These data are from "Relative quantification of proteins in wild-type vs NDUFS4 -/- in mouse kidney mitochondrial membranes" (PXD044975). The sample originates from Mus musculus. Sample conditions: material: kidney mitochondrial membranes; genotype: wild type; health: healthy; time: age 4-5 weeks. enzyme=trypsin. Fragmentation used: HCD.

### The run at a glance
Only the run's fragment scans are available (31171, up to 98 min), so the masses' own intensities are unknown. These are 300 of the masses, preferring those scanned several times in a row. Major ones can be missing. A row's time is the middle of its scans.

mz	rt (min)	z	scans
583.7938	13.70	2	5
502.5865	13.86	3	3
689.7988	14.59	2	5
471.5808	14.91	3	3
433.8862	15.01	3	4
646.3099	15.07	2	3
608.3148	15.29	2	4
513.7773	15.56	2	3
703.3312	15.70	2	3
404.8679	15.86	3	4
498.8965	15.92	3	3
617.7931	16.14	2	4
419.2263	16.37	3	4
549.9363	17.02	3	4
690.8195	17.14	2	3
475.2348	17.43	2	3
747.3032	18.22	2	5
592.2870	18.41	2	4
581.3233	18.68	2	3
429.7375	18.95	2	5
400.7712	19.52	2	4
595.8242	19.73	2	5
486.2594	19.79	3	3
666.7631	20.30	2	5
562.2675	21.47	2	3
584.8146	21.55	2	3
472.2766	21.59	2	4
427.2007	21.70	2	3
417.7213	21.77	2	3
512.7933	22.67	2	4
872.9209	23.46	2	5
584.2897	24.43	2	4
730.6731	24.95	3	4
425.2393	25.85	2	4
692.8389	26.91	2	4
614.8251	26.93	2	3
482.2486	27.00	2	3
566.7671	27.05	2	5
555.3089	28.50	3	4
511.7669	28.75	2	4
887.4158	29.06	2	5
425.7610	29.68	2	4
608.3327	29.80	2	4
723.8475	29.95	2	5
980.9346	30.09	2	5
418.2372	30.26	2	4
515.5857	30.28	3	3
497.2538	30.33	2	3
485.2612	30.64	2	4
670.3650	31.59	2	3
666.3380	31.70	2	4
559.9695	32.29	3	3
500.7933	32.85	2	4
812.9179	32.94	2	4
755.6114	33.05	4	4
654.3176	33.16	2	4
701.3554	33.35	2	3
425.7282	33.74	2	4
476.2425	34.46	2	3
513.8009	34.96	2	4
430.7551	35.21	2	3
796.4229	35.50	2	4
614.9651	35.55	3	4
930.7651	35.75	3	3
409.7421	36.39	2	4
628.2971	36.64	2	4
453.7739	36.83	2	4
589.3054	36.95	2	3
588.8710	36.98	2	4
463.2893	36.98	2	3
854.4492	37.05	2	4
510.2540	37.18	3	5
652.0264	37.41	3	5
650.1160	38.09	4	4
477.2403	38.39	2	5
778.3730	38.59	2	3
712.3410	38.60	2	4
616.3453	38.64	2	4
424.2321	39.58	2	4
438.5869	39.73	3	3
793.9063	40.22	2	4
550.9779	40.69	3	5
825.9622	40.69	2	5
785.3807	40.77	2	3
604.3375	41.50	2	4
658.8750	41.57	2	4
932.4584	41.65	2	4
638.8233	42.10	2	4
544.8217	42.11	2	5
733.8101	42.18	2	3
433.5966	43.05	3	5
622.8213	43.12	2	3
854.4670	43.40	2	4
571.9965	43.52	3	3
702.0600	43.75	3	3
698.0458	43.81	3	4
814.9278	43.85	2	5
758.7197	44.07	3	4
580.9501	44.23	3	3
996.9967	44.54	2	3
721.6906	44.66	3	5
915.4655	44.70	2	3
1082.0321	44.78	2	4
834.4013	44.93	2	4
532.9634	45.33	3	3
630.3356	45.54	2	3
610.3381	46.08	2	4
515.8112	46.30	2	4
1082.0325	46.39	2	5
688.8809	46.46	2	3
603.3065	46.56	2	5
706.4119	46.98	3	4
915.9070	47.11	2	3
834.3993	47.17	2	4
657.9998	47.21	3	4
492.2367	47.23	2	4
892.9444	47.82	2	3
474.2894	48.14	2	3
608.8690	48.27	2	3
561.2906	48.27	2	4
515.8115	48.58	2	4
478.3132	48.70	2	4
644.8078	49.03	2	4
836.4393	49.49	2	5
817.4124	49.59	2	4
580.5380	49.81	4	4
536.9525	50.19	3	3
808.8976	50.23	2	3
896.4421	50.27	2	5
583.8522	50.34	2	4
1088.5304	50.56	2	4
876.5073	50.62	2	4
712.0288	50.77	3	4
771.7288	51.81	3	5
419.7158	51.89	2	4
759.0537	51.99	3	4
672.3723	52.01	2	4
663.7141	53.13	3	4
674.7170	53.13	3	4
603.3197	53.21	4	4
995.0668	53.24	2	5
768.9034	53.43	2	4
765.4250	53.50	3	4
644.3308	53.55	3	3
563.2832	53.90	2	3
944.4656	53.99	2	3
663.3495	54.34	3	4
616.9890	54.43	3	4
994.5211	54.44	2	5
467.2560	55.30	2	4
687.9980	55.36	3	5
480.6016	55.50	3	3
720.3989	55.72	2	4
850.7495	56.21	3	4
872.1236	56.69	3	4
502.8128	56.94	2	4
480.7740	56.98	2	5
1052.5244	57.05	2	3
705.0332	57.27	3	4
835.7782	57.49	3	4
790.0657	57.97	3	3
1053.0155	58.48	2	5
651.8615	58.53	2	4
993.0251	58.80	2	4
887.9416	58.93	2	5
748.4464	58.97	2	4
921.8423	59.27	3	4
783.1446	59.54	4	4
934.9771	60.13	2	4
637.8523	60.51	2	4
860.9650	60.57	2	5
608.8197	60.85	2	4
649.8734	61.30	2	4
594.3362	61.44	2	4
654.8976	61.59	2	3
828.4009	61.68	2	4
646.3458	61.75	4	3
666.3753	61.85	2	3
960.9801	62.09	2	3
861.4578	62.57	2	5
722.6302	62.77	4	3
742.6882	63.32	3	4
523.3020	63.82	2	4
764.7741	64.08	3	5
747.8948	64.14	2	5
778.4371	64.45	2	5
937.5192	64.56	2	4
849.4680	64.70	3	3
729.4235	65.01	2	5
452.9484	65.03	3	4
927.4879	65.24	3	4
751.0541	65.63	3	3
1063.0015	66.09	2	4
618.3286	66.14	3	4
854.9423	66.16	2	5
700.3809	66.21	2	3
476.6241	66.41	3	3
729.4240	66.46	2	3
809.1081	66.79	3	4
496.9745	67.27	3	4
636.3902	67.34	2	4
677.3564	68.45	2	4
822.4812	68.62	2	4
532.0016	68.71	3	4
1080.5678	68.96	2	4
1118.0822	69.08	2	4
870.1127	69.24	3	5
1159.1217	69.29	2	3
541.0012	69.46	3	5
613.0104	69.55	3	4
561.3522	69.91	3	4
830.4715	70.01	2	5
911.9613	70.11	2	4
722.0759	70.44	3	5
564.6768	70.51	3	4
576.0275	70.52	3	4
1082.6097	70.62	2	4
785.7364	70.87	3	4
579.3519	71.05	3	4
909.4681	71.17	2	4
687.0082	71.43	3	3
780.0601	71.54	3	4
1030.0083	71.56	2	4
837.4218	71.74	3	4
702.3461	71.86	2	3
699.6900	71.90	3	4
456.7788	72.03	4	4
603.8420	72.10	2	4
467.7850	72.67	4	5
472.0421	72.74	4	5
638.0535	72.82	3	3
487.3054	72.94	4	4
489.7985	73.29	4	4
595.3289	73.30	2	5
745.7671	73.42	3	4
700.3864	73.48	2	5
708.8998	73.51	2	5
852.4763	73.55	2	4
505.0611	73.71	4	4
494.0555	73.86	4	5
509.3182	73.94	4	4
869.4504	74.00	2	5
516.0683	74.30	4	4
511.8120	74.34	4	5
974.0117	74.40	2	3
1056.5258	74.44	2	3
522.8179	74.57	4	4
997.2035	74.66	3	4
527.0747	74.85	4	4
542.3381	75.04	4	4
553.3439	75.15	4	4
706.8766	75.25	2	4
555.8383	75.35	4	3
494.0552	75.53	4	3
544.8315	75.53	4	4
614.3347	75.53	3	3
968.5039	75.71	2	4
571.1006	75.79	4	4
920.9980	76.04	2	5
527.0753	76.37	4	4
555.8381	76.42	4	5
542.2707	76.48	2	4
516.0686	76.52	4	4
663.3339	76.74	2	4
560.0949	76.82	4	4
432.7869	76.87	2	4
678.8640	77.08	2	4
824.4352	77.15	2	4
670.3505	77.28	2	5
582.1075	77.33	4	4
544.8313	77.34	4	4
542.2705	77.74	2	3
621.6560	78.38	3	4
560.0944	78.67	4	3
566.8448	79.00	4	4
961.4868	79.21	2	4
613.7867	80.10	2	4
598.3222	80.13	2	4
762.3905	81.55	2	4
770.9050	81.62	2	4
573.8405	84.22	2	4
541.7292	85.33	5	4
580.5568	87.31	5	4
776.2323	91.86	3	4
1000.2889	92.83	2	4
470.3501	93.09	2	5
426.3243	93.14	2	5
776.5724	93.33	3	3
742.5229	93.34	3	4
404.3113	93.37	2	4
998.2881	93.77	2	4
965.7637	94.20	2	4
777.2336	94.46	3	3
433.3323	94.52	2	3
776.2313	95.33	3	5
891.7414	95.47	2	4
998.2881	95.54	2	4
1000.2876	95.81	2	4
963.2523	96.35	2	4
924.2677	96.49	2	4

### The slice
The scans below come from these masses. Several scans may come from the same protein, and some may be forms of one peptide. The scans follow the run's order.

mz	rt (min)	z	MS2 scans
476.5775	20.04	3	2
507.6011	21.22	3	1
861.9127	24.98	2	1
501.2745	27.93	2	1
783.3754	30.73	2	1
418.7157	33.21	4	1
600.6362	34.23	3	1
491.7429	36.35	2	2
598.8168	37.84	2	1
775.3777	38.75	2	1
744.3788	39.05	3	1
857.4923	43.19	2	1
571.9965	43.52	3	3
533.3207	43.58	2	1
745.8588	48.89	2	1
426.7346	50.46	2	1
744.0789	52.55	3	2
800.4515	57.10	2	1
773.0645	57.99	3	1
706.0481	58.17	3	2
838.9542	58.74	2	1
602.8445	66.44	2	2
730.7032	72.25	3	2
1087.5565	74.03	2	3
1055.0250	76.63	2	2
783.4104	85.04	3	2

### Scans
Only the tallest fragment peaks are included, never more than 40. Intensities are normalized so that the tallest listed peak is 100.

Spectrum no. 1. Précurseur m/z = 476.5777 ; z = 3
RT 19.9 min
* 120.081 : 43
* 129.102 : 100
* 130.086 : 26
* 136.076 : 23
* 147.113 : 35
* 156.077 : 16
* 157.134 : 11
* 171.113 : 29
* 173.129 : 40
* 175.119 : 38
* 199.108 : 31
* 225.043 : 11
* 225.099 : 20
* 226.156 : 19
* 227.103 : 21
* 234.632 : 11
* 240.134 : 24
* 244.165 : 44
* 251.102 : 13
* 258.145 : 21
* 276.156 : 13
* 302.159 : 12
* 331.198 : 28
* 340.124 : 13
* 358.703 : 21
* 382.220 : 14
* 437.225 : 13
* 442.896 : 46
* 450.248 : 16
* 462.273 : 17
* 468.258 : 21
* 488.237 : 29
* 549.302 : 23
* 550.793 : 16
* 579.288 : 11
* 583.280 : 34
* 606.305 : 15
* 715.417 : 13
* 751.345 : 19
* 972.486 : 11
Fragment ions:
ion	m/z
y1 +K	147.113
y2 +P	244.165
y3 +S	331.198
y4 +H	468.258
y4++	234.632
y5 +D	583.280
y8 +EFI	972.486
y9++ +K	550.793
y11+++ +PE	442.896
b2 +TP	199.108
y1-H2O	129.102
y1-NH3	130.086
y2-H2O	226.156
y4-H2O	450.248
y10-H2O++	606.305
a2	171.113
internal DHS	340.124
imm(F)	120.081
Call: TPEKEFIDHSPK
Confidence: near certain, 99%
Protein: NADH dehydrogenase [ubiquinone] 1 beta subcomplex subunit 5, mitochondrial (Ndufb5, Q9CQH3)

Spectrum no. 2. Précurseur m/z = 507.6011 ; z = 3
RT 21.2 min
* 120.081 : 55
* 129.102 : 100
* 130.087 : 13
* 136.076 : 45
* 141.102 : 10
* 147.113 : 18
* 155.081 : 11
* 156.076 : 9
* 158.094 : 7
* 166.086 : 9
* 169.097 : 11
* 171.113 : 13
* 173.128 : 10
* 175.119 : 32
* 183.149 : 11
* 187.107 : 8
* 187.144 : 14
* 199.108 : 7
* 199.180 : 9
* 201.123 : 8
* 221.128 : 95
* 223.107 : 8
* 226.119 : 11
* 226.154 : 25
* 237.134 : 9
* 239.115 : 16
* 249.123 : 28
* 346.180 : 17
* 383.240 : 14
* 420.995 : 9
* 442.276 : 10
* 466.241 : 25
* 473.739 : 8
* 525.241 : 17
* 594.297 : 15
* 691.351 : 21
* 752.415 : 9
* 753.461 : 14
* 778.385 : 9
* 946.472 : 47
Fragment ions:
ion	m/z
y1 +R	175.119
y3 +YQ	466.241
y4 +Q	594.297
y5 +P	691.351
y5++	346.180
y6 +S	778.385
y8 +PA	946.472
y8++	473.739
b2 +TF	249.123
y1-NH3	158.094
a2	221.128
internal PA-CO	141.102
internal PA	169.097
internal TP-CO	171.113
internal TP	199.108
internal PQ	226.119
internal PK	226.154
imm(F)	120.081
imm(Y)	136.076
Call: TFTPKPASPQYQR
Confidence: near certain, 99%
Protein: Sushi domain-containing protein 2 (Susd2, Q9DBX3)

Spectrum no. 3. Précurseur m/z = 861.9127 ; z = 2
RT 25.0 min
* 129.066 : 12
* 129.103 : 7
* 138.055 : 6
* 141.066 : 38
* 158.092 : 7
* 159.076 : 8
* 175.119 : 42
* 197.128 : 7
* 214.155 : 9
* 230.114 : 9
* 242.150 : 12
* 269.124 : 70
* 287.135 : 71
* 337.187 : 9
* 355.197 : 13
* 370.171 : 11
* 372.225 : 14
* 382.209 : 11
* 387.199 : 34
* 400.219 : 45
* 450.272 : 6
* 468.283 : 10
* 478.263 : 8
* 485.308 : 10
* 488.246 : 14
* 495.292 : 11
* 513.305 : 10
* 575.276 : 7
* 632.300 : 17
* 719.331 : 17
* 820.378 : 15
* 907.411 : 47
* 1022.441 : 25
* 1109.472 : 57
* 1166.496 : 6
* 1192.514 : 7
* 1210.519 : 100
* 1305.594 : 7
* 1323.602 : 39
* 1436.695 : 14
Fragment ions:
ion	m/z
y1 +R	175.119
y3 +PD	387.199
y4 +T	488.246
y5 +S	575.276
y6 +G	632.300
y7 +S	719.331
y8 +T	820.378
y9 +S	907.411
y10 +D	1022.441
y11 +S	1109.472
y12 +T	1210.519
y13 +L	1323.602
y14 +L	1436.695
b2 +GT	159.076
b3 +Q	287.135
b4 +L	400.219
b5 +L	513.305
y1-NH3	158.092
y3-NH3	370.171
y12-H2O	1192.514
y13-H2O	1305.594
b2-H2O	141.066
b3-H2O	269.124
b4-H2O	382.209
b5-H2O	495.292
a4	372.225
a5	485.308
internal QL-CO	214.155
internal TQ	230.114
internal QL	242.150
Call: GTQLLTSDSTSGSTPDR
Confidence: near certain, 99%
Protein: Sushi domain-containing protein 2 (Susd2, Q9DBX3)

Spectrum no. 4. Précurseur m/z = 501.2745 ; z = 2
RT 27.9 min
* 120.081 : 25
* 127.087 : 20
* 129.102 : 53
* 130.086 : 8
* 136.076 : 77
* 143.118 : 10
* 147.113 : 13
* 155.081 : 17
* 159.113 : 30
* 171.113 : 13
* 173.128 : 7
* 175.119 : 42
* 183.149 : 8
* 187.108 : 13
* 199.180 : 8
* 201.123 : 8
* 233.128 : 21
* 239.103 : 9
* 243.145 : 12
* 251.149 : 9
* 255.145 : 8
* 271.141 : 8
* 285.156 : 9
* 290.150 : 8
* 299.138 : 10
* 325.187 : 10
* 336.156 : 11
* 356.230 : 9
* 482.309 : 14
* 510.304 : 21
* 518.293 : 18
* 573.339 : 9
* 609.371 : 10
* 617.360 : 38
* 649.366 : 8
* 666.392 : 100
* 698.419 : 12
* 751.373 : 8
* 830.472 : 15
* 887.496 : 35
Fragment ions:
ion	m/z
y2 +YG	239.103
y3 +P	336.156
b5	510.304
b6 +V	609.371
b7 +G	666.392
b7-NH3	649.366
b7-NH3++	325.187
a5	482.309
imm(Y)	136.076
Call: KGPNIVGPYG
Confidence: likely, 80%
Protein: NADH-ubiquinone oxidoreductase chain 1 (Mtnd1, P03888), if the peptide is right

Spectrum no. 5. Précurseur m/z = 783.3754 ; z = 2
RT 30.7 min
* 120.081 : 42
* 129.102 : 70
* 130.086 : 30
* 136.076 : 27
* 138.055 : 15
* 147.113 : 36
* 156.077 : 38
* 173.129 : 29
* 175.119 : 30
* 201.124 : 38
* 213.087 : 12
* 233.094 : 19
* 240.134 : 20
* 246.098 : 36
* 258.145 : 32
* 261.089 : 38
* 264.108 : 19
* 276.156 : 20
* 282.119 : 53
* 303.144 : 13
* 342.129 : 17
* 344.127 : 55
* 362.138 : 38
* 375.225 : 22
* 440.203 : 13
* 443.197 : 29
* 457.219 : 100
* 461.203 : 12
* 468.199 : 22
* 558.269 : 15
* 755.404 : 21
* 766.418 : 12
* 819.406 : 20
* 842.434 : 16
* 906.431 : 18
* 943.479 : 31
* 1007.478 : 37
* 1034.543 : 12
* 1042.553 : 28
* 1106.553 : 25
Fragment ions:
ion	m/z
y1 +K	147.113
y2 +E	276.156
y3 +V	375.225
b3 +GSH	282.119
b4 +W	468.199
y1-H2O	129.102
y1-NH3	130.086
y2-H2O	258.145
b3-H2O	264.108
a4	440.203
imm(F)	120.081
Call: GSHWFTM[Oxidation]QTVVEK
Confidence: very likely, 90%
Protein: UDP-glucuronosyltransferase 1A7 (Ugt1a7, Q6ZQM8)

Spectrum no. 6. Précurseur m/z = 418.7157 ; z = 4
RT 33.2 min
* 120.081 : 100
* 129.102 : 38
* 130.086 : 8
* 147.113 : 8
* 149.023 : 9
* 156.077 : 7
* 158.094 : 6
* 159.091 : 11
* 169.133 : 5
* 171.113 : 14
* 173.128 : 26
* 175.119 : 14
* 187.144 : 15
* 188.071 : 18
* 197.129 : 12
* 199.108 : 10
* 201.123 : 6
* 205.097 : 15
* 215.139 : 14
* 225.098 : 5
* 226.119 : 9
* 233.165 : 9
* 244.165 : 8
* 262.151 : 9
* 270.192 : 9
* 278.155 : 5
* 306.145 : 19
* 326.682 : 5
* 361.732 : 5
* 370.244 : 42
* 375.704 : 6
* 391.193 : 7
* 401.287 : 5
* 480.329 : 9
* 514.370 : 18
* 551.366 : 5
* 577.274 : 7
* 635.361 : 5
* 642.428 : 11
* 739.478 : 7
Fragment ions: none
Call: no peptide assigned

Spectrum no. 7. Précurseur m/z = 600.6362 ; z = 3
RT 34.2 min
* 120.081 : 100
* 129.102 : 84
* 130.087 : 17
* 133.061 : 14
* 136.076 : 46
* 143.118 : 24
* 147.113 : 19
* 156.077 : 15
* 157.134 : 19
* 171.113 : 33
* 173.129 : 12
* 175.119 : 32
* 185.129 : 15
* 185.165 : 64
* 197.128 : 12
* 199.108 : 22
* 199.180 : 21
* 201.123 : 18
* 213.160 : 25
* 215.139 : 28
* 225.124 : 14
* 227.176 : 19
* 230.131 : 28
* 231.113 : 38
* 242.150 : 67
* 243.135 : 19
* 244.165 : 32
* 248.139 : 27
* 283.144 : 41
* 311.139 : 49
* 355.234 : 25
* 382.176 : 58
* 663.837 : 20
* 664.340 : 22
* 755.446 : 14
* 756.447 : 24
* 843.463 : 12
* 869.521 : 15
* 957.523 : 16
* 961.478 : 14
Fragment ions:
ion	m/z
y1 +K	147.113
y2 +P	244.165
y11++	663.837
y1-H2O	129.102
y1-NH3	130.087
y5-H2O++	283.144
a2	248.139
imm(F)	120.081
y11++ M+1	664.340
Call: QFPTPEKEFIDHSPK
Confidence: toss-up, 60%
Alternatives: DVSSVELLM[Oxidation]NNHQGIK, long shot, 10%
More than one sequence is compatible with the scan.
Protein: NADH dehydrogenase [ubiquinone] 1 beta subcomplex subunit 5, mitochondrial (Ndufb5, Q9CQH3), if the peptide is right

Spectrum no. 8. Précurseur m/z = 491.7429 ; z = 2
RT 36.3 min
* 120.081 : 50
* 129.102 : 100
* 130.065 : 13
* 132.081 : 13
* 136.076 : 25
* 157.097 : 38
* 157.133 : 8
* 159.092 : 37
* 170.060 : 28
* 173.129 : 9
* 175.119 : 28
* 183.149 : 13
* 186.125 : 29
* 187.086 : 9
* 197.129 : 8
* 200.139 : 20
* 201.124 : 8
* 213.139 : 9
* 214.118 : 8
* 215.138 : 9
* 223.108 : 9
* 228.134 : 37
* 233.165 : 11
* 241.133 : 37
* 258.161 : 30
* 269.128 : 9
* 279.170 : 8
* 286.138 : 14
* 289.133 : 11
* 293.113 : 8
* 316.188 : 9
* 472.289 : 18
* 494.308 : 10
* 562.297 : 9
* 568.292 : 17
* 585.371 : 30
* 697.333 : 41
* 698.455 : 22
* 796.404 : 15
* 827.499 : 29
Fragment ions:
ion	m/z
y1 +R	175.119
y4 +YVM	568.292
y5 +E	697.333
y6 +V	796.404
y2-NH3	289.133
a2	258.161
imm(Y)	136.076
imm(W)	159.092
Call: WVEYVMR
Confidence: near certain, 99%
Protein: UDP-glucuronosyltransferase 1A7 (Ugt1a7, Q6ZQM8) (or a close relative)

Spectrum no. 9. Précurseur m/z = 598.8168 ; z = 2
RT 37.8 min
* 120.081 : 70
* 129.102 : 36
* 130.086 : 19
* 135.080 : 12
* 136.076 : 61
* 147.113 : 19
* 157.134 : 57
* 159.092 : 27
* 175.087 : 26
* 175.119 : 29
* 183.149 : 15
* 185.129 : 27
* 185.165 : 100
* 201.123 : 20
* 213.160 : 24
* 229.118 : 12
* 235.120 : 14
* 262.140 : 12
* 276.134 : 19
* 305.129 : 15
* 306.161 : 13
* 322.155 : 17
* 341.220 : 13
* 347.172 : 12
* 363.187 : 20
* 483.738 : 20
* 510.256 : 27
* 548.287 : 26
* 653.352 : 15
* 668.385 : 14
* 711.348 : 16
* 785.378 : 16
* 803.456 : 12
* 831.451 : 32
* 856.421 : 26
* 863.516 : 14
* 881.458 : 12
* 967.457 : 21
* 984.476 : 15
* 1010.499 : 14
Fragment ions:
ion	m/z
y1 +K	147.113
y2 +D	262.140
y3 +T	363.187
y4 +F	510.256
y6 +FQ	785.378
y7 +A	856.421
y8 +Q	984.476
b2 +LV	213.160
b3 +Q	341.220
y1-H2O	129.102
y1-NH3	130.086
y8-NH3	967.457
y8-H2O++	483.738
a2	185.165
internal FQ	276.134
internal QAF	347.172
imm(F)	120.081
Call: LVQAFQFTDK
Confidence: near certain, 99%
Protein: Peroxiredoxin-1 (Prdx1, P35700)

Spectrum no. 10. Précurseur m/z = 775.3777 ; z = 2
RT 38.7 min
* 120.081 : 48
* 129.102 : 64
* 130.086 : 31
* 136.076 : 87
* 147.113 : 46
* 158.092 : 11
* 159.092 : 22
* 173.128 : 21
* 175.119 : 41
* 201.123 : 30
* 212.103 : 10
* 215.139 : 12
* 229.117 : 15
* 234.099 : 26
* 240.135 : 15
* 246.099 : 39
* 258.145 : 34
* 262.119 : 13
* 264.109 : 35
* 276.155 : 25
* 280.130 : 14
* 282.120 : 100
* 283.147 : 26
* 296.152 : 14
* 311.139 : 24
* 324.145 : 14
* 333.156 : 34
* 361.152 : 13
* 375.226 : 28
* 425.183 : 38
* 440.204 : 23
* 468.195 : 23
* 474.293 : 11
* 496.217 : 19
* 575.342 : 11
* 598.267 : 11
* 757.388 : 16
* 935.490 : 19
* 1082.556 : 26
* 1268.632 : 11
Compared with scan 5, the neutral mass is about 16.00 Da lighter. The peaks in common include scan 5's b3, b4, y1, y2 and y3.
Fragment ions:
ion	m/z
y1 +K	147.113
y2 +E	276.155
y3 +V	375.226
y4 +V	474.293
y5 +T	575.342
y8 +TMQ	935.490
y9 +F	1082.556
y10 +W	1268.632
b3 +GSH	282.120
b4 +W	468.195
y1-H2O	129.102
y1-NH3	130.086
y2-H2O	258.145
b3-H2O	264.109
a4	440.204
internal TV-CO	173.128
internal TV	201.123
internal VE	229.117
internal HW-CO	296.152
internal HW	324.145
internal TMQ	361.152
imm(F)	120.081
imm(W)	159.092
Call: GSHWFTMQTVVEK
Confidence: near certain, 99%
Protein: UDP-glucuronosyltransferase 1A7 (Ugt1a7, Q6ZQM8)

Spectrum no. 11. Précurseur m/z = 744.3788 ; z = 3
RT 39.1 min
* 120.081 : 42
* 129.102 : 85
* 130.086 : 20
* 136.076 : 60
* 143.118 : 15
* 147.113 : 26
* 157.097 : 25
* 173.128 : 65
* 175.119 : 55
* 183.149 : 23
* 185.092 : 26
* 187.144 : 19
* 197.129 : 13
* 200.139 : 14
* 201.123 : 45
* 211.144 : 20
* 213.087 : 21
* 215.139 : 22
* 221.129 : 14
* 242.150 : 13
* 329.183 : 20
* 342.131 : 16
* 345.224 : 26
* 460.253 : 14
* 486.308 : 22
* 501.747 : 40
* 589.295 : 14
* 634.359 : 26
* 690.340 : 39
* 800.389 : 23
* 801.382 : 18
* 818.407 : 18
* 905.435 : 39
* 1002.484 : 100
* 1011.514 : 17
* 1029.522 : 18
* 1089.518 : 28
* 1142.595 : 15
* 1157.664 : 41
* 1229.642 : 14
Fragment ions:
ion	m/z
y1 +R	175.119
y3 +VA	345.224
y4 +D	460.253
y5 +E	589.295
y6 +T	690.340
y7 +Q	818.407
y8 +S	905.435
y9 +P	1002.484
y9++	501.747
y10 +S	1089.518
b4	486.308
b9	1029.522
b11 +LS	1229.642
y7-H2O	800.389
y7-NH3	801.382
b9-H2O	1011.514
internal SP-CO	157.097
internal LS-CO	173.128
internal PL-CO	183.149
internal SP	185.092
internal TL-CO	187.144
internal TL-H2O	197.129
internal LS	201.123
internal PL	211.144
internal PD	213.087
internal TL	215.139
internal PDE	342.131
imm(F)	120.081
Call: KPLFPDETTLSPSQTEDVAR
Confidence: near certain, 99%
Protein: Sushi domain-containing protein 2 (Susd2, Q9DBX3)

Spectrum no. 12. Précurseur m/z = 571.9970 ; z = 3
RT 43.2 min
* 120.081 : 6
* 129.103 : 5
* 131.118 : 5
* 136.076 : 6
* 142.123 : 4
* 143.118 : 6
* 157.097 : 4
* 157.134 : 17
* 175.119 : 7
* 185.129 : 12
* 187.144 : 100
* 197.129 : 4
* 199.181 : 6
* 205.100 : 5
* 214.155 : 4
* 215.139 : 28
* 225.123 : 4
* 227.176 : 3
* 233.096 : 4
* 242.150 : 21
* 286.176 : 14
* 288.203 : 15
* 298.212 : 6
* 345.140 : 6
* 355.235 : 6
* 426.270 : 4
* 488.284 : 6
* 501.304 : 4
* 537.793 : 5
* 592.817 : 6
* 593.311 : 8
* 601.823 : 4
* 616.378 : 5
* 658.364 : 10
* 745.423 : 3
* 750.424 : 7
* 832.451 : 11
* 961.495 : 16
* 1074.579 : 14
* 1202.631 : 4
Fragment ions:
ion	m/z
y1 +R	175.119
y2 +L	288.203
y4 +AE	488.284
y5 +K	616.378
y6 +E	745.423
y7 +S	832.451
y8 +E	961.495
y9 +I	1074.579
y9++	537.793
y10 +Q	1202.631
y10++	601.823
y11++ +L	658.364
y13++ +AI	750.424
b2 +TL	215.139
b3 +A	286.176
y10-H2O++	592.817
y10-NH3++	593.311
b2-H2O	197.129
a2	187.144
internal LA-CO	157.134
internal LA	185.129
internal IL-CO	199.181
internal LQ-CO	214.155
internal IL	227.176
internal LQ	242.150
internal LAI	298.212
internal ILQ	355.235
internal AILQ	426.270
Call: TLAILQIESEKAELR
Confidence: near certain, 99%
Protein: NADH dehydrogenase [ubiquinone] 1 beta subcomplex subunit 5, mitochondrial (Ndufb5, Q9CQH3)

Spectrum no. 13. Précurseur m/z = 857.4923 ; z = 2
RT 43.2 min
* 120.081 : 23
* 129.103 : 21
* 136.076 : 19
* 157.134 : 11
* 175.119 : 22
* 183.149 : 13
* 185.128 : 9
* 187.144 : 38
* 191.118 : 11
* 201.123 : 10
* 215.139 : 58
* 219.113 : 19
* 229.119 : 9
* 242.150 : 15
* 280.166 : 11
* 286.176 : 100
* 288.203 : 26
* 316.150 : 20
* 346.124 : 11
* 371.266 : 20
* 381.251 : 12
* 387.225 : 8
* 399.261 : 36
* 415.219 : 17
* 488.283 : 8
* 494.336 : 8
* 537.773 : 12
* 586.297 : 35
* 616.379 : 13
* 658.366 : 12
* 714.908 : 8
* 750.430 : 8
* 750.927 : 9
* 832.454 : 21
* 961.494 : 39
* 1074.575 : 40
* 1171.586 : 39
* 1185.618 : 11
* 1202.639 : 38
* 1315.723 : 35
Same neutral mass as scan 12, at another charge and at about the same time. Shared peaks include that scan's y4, y5, y7, y8, y9, y10, y11++ and y13++.
Fragment ions:
ion	m/z
y1 +R	175.119
y2 +L	288.203
y4 +AE	488.283
y5 +K	616.379
y7 +SE	832.454
y8 +E	961.494
y9 +I	1074.575
y10 +Q	1202.639
y11 +L	1315.723
y11++	658.366
y12++ +I	714.908
y13++ +A	750.430
b2 +TL	215.139
b3 +A	286.176
b4 +I	399.261
y10-NH3	1185.618
b4-H2O	381.251
b5-H2O	494.336
a2	187.144
a4	371.266
internal LA-CO	157.134
internal LA	185.128
internal LQ	242.150
internal ESE	346.124
y13++ M+1	750.927
Call: TLAILQIESEKAELR
Confidence: near certain, 99%
Protein: NADH dehydrogenase [ubiquinone] 1 beta subcomplex subunit 5, mitochondrial (Ndufb5, Q9CQH3)

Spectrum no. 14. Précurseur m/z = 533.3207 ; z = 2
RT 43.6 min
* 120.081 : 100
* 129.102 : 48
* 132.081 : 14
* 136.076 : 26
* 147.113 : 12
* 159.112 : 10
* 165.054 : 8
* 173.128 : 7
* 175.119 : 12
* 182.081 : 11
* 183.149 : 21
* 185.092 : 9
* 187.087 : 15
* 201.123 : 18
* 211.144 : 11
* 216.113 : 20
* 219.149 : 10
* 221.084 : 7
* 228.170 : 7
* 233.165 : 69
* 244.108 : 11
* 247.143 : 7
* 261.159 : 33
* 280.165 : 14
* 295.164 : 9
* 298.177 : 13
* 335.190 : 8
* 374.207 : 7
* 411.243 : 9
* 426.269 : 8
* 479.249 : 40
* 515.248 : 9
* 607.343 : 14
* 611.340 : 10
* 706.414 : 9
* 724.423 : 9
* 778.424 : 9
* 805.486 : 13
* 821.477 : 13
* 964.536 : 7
Fragment ions:
ion	m/z
y1 +Y	182.081
y2 +L	295.164
y4 +PS	479.249
y5 +K	607.343
y6 +V	706.414
y7 +V	805.486
b2 +LF	261.159
a2	233.165
internal SL-CO	173.128
internal PS	185.092
internal SL	201.123
internal FV-CO	219.149
internal VK	228.170
internal FV	247.143
internal PSL-H2O	280.165
internal PSL	298.177
internal KPSL	426.269
imm(F)	120.081
imm(Y)	136.076
Call: LFVVKPSLY
Confidence: near certain, 99%
Protein: NADH dehydrogenase [ubiquinone] 1 beta subcomplex subunit 5, mitochondrial (Ndufb5, Q9CQH3)

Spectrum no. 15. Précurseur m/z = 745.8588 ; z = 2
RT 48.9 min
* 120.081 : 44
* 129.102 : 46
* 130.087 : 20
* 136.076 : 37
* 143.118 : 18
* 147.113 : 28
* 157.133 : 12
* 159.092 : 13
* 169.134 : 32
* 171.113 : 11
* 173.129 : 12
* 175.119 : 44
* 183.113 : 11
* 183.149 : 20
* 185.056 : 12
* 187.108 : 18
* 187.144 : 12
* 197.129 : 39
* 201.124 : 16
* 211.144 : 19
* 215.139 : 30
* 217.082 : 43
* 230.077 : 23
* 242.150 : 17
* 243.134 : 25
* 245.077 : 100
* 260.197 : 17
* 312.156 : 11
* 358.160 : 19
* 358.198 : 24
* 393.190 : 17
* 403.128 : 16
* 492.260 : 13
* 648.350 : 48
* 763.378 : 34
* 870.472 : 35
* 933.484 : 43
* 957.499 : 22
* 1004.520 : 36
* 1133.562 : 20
Fragment ions:
ion	m/z
y1 +R	175.119
y3 +SM	393.190
y4 +V	492.260
y6 +GV	648.350
y7 +D	763.378
y9 +GI	933.484
y10 +A	1004.520
y11 +E	1133.562
b2 +DE	245.077
b3 +I	358.160
a2	217.082
internal AGI	242.150
Call: DEIEAGIDGVVSMR
Confidence: near certain, 99%
Protein: Oxaloacetate tautomerase FAHD1, mitochondrial (Fahd1, Q8R0F8)

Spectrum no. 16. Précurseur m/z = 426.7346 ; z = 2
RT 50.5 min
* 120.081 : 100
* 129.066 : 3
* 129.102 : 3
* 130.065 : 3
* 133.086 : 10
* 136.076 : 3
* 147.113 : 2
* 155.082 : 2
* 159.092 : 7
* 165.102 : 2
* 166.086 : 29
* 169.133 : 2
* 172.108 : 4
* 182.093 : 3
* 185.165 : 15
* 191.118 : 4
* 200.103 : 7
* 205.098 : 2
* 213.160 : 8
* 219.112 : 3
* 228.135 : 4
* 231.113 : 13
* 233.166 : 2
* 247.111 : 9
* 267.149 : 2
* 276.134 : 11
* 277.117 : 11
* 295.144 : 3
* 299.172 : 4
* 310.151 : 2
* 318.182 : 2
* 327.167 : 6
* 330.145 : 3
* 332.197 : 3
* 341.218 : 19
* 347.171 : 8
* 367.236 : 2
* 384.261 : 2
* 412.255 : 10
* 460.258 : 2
Compared with scan 9, this peptide measures about 344.16 Da lighter. Recurring here: scan 9's b2 and b3. Shifted by that mass: that scan's y4 to 166.086 (y1 here).
Fragment ions:
ion	m/z
y1 +F	166.086
b2 +LV	213.160
b3 +Q	341.218
b4 +A	412.255
y2-H2O	276.134
y2-NH3	277.117
a2	185.165
a4	384.261
internal QA-CO	172.108
internal AF-CO	191.118
internal QA	200.103
internal AF	219.112
internal VQ	228.135
internal VQA	299.172
internal QAF	347.171
imm(F)	120.081
Call: LVQAFQF
Confidence: very likely, 85%
Protein: Peroxiredoxin-1 (Prdx1, P35700)

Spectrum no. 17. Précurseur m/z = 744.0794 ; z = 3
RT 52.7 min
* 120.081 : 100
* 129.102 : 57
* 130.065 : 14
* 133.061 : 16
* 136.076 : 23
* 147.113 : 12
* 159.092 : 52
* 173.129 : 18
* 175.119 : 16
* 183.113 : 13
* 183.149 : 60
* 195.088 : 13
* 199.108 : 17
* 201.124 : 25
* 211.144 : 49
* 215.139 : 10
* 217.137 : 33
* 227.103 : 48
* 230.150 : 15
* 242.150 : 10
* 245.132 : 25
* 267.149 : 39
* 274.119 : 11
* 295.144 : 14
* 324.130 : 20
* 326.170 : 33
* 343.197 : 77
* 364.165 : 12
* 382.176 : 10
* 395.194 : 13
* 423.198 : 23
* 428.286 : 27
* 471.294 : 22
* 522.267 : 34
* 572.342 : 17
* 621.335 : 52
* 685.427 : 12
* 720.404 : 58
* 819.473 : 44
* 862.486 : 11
Fragment ions:
ion	m/z
y1 +N	133.061
y3 +PL	343.197
y4 +K	471.294
y5 +T	572.342
y6 +L	685.427
b2 +GH	195.088
b3 +E	324.130
b4 +V	423.198
b5 +V	522.267
b6 +V	621.335
b7 +V	720.404
b8 +V	819.473
y3-NH3	326.170
internal PL-CO	183.149
internal PE-CO	199.108
internal PL	211.144
internal LT	215.139
internal PE	227.103
internal TK	230.150
internal QL	242.150
internal SW	274.119
imm(W)	159.092
Call: GHEVVVVVPEVSWQLTKPLN
Confidence: near certain, 99%
Protein: UDP-glucuronosyltransferase 1A7 (Ugt1a7, Q6ZQM8)

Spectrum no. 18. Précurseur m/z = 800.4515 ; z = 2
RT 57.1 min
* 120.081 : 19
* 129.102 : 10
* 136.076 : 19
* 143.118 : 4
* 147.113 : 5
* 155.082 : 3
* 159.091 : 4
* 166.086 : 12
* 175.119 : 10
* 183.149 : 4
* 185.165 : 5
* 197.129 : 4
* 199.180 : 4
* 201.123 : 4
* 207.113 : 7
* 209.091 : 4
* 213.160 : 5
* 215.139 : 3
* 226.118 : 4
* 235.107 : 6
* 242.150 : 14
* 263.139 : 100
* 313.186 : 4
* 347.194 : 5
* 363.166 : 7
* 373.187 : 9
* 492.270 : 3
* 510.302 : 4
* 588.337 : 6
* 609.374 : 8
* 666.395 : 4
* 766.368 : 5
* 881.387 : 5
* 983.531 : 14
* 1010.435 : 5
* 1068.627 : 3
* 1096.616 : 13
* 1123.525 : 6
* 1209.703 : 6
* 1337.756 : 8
Fragment ions:
ion	m/z
y1 +F	166.086
y2 +P	263.139
b5	510.302
b6 +V	609.374
b7 +G	666.395
b10 +PYG	983.531
b10++	492.270
b11 +I	1096.616
b12 +L	1209.703
b13 +Q	1337.756
y3-H2O	373.187
a11	1068.627
internal GP	155.082
internal IV-CO	185.165
internal IV	213.160
internal QP	226.118
internal LQ	242.150
imm(F)	120.081
imm(Y)	136.076
Call: KGPNIVGPYGILQPF
Confidence: near certain, 99%
Protein: NADH-ubiquinone oxidoreductase chain 1 (Mtnd1, P03888)

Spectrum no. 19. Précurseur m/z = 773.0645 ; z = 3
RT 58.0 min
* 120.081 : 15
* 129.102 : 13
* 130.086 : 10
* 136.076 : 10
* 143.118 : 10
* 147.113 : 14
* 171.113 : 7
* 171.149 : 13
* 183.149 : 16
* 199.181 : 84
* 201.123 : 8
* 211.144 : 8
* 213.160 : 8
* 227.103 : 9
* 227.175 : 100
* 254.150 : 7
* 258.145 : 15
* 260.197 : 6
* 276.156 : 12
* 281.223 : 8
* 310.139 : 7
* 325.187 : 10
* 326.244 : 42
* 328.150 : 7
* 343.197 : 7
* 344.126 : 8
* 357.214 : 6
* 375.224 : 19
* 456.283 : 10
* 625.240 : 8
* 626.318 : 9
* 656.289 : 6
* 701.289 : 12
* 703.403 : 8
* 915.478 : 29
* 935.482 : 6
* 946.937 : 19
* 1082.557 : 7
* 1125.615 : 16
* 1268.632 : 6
Compared with scan 10, this peptide measures about 767.43 Da heavier. Recurring here: that scan's y1, y2, y3, y8, y9 and y10.
Fragment ions:
ion	m/z
y1 +K	147.113
y2 +E	276.156
y3 +V	375.224
y6 +QTV	703.403
y8 +TM	935.482
y9 +F	1082.557
y10 +W	1268.632
y16++	946.937
b2 +LL	227.175
b3 +V	326.244
y1-H2O	129.102
y1-NH3	130.086
y2-H2O	258.145
y3-H2O	357.214
y4-H2O	456.283
y6-H2O++	343.197
a2	199.181
internal TV	201.123
internal LV	213.160
internal PMD	344.126
internal PMDGSH	625.240
imm(F)	120.081
Call: LLVVPMDGSHWFTMQTVVEK
Confidence: near certain, 99%
Protein: UDP-glucuronosyltransferase 1A7 (Ugt1a7, Q6ZQM8)

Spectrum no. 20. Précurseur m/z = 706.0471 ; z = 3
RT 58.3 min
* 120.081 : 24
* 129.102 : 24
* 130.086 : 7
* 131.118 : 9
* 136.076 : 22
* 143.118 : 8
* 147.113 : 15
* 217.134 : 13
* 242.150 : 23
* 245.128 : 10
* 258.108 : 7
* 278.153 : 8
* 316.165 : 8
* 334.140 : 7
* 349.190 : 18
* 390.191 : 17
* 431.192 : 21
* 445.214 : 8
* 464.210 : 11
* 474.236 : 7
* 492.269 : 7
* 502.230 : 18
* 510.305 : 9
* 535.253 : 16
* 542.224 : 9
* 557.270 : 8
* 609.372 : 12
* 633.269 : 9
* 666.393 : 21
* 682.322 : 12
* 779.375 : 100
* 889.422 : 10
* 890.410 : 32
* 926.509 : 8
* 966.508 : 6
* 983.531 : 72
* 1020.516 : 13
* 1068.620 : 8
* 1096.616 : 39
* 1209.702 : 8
Compared with scan 18, the neutral mass is about 516.23 Da heavier. Shared peaks include scan 18's b5, b6, b7, b10, b10++, b11 and b12. Shifted by that mass: that scan's y1 to 682.322 (y6 here), y2 to 779.375 (y7 here).
Fragment ions:
ion	m/z
y1 +K	147.113
y2 +M	278.153
y3 +A	349.190
y5 +AD	535.253
y6 +F	682.322
y7 +P	779.375
y7++	390.191
y9 +LQ	1020.516
b5	510.305
b6 +V	609.372
b7 +G	666.393
b9 +PY	926.509
b10 +G	983.531
b10++	492.269
b11 +I	1096.616
b12 +L	1209.702
y1-H2O	129.102
y1-NH3	130.086
y8-H2O	889.422
y8-NH3	890.410
y8-H2O++	445.214
b10-NH3	966.508
a11	1068.620
internal PF-CO	217.134
internal LQ	242.150
internal PF	245.128
internal ADA	258.108
internal PFA	316.165
internal FAD	334.140
internal PFAD	431.192
internal PFADA	502.230
internal PFADAM	633.269
imm(F)	120.081
imm(Y)	136.076
Call: KGPNIVGPYGILQPFADAMK
Confidence: near certain, 99%
Protein: NADH-ubiquinone oxidoreductase chain 1 (Mtnd1, P03888)

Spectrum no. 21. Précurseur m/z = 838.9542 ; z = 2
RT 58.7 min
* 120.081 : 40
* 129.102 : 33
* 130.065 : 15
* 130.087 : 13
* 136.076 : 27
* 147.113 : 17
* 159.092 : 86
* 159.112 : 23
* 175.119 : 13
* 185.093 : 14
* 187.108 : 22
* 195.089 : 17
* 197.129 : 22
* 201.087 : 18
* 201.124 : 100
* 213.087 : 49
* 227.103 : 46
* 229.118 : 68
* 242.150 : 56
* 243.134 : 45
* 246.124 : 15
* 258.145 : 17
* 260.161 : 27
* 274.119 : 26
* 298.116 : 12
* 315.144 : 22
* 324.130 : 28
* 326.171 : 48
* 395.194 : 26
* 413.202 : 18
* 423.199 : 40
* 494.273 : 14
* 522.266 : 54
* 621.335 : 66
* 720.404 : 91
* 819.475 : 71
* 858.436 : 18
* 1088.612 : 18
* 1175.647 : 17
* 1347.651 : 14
Against scan 17, this peptide measures about 553.32 Da lighter. The peaks in common include scan 17's b2, b3, b4, b5, b6, b7 and b8.
Fragment ions:
ion	m/z
y2 +QL	260.161
y7	858.436
b2 +GH	195.089
b3 +E	324.130
b4 +V	423.199
b5 +V	522.266
b6 +V	621.335
b7 +V	720.404
b8 +V	819.475
y2-H2O	242.150
y2-NH3	243.134
a5	494.273
internal VPE	326.171
internal PEVS	413.202
imm(W)	159.092
Call: GHEVVVVVPEVSWQL
Confidence: near certain, 99%
Protein: UDP-glucuronosyltransferase 1A7 (Ugt1a7, Q6ZQM8)

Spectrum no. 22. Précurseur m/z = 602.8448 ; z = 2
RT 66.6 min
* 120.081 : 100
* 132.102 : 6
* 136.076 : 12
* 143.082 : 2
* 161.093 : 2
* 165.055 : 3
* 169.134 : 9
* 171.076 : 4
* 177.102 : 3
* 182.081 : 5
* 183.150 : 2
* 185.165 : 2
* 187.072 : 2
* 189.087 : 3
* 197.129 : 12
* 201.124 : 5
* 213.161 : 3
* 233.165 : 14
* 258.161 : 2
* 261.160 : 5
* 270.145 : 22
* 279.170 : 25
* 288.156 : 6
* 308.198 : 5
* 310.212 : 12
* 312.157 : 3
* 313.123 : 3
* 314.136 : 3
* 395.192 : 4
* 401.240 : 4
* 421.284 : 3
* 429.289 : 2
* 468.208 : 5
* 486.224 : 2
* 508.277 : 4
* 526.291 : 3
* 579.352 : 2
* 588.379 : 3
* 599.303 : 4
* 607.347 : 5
Fragment ions:
ion	m/z
y1 +L	132.102
y2 +F	279.170
y5 +PVL	588.379
b2 +ST	189.087
b3 +V	288.156
b4 +L	401.240
y2-H2O	261.160
b2-H2O	171.076
b3-H2O	270.145
b6-H2O	599.303
a2	161.093
internal PV-CO	169.134
internal VL-CO	185.165
internal PV	197.129
internal TV	201.124
internal VL	213.161
internal PVL	310.212
internal SEP	314.136
imm(F)	120.081
Call: STVLSEPVLFL
Confidence: near certain, 99%
Protein: Oxaloacetate tautomerase FAHD1, mitochondrial (Fahd1, Q8R0F8)

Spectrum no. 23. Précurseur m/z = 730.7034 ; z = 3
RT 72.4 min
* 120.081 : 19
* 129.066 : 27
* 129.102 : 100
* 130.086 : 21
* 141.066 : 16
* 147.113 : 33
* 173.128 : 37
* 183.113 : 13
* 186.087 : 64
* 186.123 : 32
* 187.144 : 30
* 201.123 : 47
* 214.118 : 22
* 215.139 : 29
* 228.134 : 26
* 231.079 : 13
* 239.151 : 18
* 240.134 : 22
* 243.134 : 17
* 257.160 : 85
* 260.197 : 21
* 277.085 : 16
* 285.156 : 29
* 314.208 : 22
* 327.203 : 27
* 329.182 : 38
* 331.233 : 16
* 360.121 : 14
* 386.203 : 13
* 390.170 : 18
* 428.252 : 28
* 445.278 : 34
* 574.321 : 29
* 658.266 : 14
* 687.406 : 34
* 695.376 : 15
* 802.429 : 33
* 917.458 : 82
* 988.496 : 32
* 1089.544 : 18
Fragment ions:
ion	m/z
y1 +K	147.113
y2 +L	260.197
y3 +A	331.233
y4 +N	445.278
y5 +E	574.321
y6 +L	687.406
y7 +D	802.429
y8 +D	917.458
y9 +A	988.496
y10 +T	1089.544
b2 +GA	129.066
b3 +G	186.087
b4 +V	285.156
b5 +T	386.203
y1-H2O	129.102
y1-NH3	130.086
y3-NH3	314.208
y4-NH3	428.252
b8-NH3	695.376
a4	257.160
internal VT-CO	173.128
internal VT-H2O	183.113
internal NV-CO	186.123
internal TL-CO	187.144
internal VT	201.123
internal NV	214.118
internal TL	215.139
internal LN	228.134
internal LE	243.134
internal EM[Oxidation]	277.085
internal LNV	327.203
internal TLN	329.182
internal LEM[Oxidation]	390.170
Call: GAGVTLNVLEM[Oxidation]TADDLENALK
Confidence: near certain, 99%
Protein: UDP-glucuronosyltransferase 1A7 (Ugt1a7, Q6ZQM8) (or a close relative)

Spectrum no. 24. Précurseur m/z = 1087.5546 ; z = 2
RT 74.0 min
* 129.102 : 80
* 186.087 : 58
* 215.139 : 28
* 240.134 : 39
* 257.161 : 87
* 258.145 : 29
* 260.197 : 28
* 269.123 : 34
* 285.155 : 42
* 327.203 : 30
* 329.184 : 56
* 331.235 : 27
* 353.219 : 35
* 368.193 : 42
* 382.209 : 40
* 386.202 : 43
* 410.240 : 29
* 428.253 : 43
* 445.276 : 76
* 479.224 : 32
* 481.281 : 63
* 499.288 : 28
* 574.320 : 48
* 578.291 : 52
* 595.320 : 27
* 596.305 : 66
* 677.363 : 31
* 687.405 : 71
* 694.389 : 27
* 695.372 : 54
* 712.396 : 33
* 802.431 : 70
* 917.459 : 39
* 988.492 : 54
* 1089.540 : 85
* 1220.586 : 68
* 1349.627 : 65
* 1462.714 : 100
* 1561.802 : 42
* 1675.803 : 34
Compared with scan 23, this peptide measures about 15.99 Da lighter. The peaks in common include scan 23's y3, y4, y5, y6, y7, y8, y9 and y10.
Fragment ions:
ion	m/z
y2 +LK	260.197
y3 +A	331.235
y4 +N	445.276
y5 +E	574.320
y6 +L	687.405
y7 +D	802.431
y8 +D	917.459
y9 +A	988.492
y10 +T	1089.540
y11 +M	1220.586
y12 +E	1349.627
y13 +L	1462.714
y15 +NV	1675.803
b3 +GAG	186.087
b4 +V	285.155
b5 +T	386.202
b6 +L	499.288
b8 +NV	712.396
y1-H2O	129.102
y4-NH3	428.253
b5-H2O	368.193
b6-H2O	481.281
b7-H2O	595.320
b7-NH3	596.305
b8-H2O	694.389
b8-NH3	695.372
a4	257.161
internal TL	215.139
internal GVT-H2O	240.134
internal GVT	258.145
internal LNV	327.203
internal TLN	329.184
Call: GAGVTLNVLEMTADDLENALK
Confidence: near certain, 99%
Protein: UDP-glucuronosyltransferase 1A7 (Ugt1a7, Q6ZQM8) (or a close relative)

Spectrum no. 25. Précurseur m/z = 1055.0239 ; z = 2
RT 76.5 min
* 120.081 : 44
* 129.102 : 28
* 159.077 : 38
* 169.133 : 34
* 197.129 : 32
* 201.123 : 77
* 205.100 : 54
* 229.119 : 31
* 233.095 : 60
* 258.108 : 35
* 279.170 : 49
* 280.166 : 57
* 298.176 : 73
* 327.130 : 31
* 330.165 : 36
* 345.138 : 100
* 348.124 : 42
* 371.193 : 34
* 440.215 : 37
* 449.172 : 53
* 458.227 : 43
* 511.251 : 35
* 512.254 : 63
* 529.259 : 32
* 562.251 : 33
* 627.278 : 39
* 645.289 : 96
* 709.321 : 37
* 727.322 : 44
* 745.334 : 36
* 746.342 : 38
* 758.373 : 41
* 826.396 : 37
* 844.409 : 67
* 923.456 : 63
Fragment ions:
ion	m/z
y2 +LF	279.170
y6	727.322
y7 +V	826.396
y8 +P	923.456
b2 +SA	159.077
b4 +AD	345.138
b5 +I	458.227
b6 +A	529.259
b8 +SE	745.334
b9 +V	844.409
y6-H2O	709.321
b4-H2O	327.130
b5-H2O	440.215
b6-H2O	511.251
internal PV-CO	169.133
internal PV	197.129
internal VT	201.123
internal TM-CO	205.100
internal DI	229.119
internal TM	233.095
internal AAD	258.108
internal TPV-H2O	280.166
internal TPV	298.176
internal TDL	330.165
internal MTD	348.124
internal AADI	371.193
internal TMTD	449.172
internal PVTMTD	645.289
imm(F)	120.081
Call: SAADIASEVLQTPVTMTDLF
Confidence: near certain, 99%
Protein: UDP-glucuronosyltransferase 1A7 (Ugt1a7, Q6ZQM8)

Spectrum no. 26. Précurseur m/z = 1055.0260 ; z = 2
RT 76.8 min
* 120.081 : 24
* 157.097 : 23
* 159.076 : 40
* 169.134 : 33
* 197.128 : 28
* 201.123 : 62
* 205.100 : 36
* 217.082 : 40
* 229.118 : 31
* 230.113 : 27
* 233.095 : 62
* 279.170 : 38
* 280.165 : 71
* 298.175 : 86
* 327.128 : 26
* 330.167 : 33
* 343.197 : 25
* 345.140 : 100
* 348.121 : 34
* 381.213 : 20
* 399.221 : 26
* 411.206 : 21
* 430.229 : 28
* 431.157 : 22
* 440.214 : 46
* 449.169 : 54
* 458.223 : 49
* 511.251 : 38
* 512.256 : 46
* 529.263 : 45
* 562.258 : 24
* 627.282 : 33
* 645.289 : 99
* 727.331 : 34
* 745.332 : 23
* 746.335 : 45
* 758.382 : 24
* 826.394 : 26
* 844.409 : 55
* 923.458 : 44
The same precursor as scan 25 and at about the same time. Recurring here: that scan's b5, b6, b8, b9, y2, y6, y7 and y8.
Fragment ions:
ion	m/z
y2 +LF	279.170
y6	727.331
y7 +V	826.394
y8 +P	923.458
b2 +SA	159.076
b3 +A	230.113
b4 +D	345.140
b5 +I	458.223
b6 +A	529.263
b8 +SE	745.332
b9 +V	844.409
b4-H2O	327.128
b5-H2O	440.214
b6-H2O	511.251
a5	430.229
internal TPV-H2O	280.165
internal TPV	298.175
internal TDL	330.167
internal LQT	343.197
internal MTD	348.121
internal TPVT	399.221
internal TMTD	449.169
internal PVTMTD	645.289
imm(F)	120.081
Call: SAADIASEVLQTPVTMTDLF
Confidence: near certain, 99%
Protein: UDP-glucuronosyltransferase 1A7 (Ugt1a7, Q6ZQM8)

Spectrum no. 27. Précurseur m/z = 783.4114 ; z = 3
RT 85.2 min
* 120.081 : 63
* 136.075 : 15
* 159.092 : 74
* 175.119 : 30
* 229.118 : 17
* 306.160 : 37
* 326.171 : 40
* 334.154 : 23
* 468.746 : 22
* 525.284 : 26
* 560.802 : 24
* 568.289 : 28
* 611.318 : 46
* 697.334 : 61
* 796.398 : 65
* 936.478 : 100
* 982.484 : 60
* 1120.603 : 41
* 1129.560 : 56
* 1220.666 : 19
Against scan 8, the neutral mass is about 1365.74 Da heavier. Shared peaks include that scan's y1, y4, y5 and y6.
Fragment ions:
ion	m/z
y1 +R	175.119
y2 +M	306.160
y4 +YV	568.289
y5 +E	697.334
y6 +V	796.398
y7 +W	982.484
y8 +F	1129.560
b5	611.318
b8 +PLD	936.478
b8++	468.746
b9++ +L	525.284
b10 +A	1120.603
b10++	560.802
internal LD	229.118
internal PLD	326.171
internal FW	334.154
imm(F)	120.081
imm(Y)	136.075
imm(W)	159.092
Call: DRPIEPLDLAVFWVEYVMR
Confidence: near certain, 99%
Protein: UDP-glucuronosyltransferase 1A7 (Ugt1a7, Q6ZQM8) (or a close relative)

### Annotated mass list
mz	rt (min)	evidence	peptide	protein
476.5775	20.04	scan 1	TPEKEFIDHSPK	Ndufb5
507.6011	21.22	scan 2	TFTPKPASPQYQR	Susd2
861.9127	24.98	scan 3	GTQLLTSDSTSGSTPDR	Susd2
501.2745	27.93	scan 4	KGPNIVGPYG (uncertain)	Mtnd1, if the peptide is right
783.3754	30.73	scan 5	GSHWFTM[Oxidation]QTVVEK	Ugt1a7
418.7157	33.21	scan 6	no label	-
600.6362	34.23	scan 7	QFPTPEKEFIDHSPK (uncertain)	Ndufb5, if the peptide is right
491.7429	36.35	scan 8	WVEYVMR	Ugt1a7 (or a close relative)
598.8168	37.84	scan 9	LVQAFQFTDK	Prdx1
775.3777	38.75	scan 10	GSHWFTMQTVVEK	Ugt1a7
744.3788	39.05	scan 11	KPLFPDETTLSPSQTEDVAR	Susd2
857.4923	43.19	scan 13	TLAILQIESEKAELR	Ndufb5
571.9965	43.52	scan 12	TLAILQIESEKAELR	Ndufb5
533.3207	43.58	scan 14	LFVVKPSLY	Ndufb5
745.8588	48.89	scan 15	DEIEAGIDGVVSMR	Fahd1
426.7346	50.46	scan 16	LVQAFQF	Prdx1
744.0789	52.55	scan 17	GHEVVVVVPEVSWQLTKPLN	Ugt1a7
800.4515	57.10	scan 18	KGPNIVGPYGILQPF	Mtnd1
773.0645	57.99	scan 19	LLVVPMDGSHWFTMQTVVEK	Ugt1a7
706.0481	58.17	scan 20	KGPNIVGPYGILQPFADAMK	Mtnd1
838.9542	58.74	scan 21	GHEVVVVVPEVSWQL	Ugt1a7
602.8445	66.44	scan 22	STVLSEPVLFL	Fahd1
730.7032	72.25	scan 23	GAGVTLNVLEM[Oxidation]TADDLENALK	Ugt1a7 (or a close relative)
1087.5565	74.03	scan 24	GAGVTLNVLEMTADDLENALK	Ugt1a7 (or a close relative)
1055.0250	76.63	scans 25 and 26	SAADIASEVLQTPVTMTDLF	Ugt1a7
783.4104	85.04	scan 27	DRPIEPLDLAVFWVEYVMR	Ugt1a7 (or a close relative)

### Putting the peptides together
- Scans 1, 12, 13 and 14: 3 peptides of NADH dehydrogenase [ubiquinone] 1 beta subcomplex subunit 5, mitochondrial (Ndufb5, Q9CQH3). These scans cover residues 54-62, 136-150 and 173-184 of its 189 residues. Scan 7 may belong here too.
- Scans 2, 3 and 11: 3 peptides of Sushi domain-containing protein 2 (Susd2, Q9DBX3). These scans cover residues 228-240, 369-385 and 659-678 of its 820 residues.
- Scans 5, 8, 10, 17, 19, 21, 23, 24, 25, 26 and 27: 8 peptides of UDP-glucuronosyltransferase 1A7 (Ugt1a7, Q6ZQM8). These scans cover residues 28-47, 52-71, 227-246, 406-426 and 447-465 of its 531 residues. 3 of the peptides could also come from a close relative.
- Scans 9 and 16: 2 peptides of Peroxiredoxin-1 (Prdx1, P35700). These scans cover residues 159-168 of its 199 residues.
- Scans 15 and 22: 2 peptides of Oxaloacetate tautomerase FAHD1, mitochondrial (Fahd1, Q8R0F8). These scans cover residues 33-43 and 200-213 of its 221 residues.
- Scans 18 and 20: 2 peptides of NADH-ubiquinone oxidoreductase chain 1 (Mtnd1, P03888). These scans cover residues 35-54 of its 318 residues. Scan 4 may belong here too.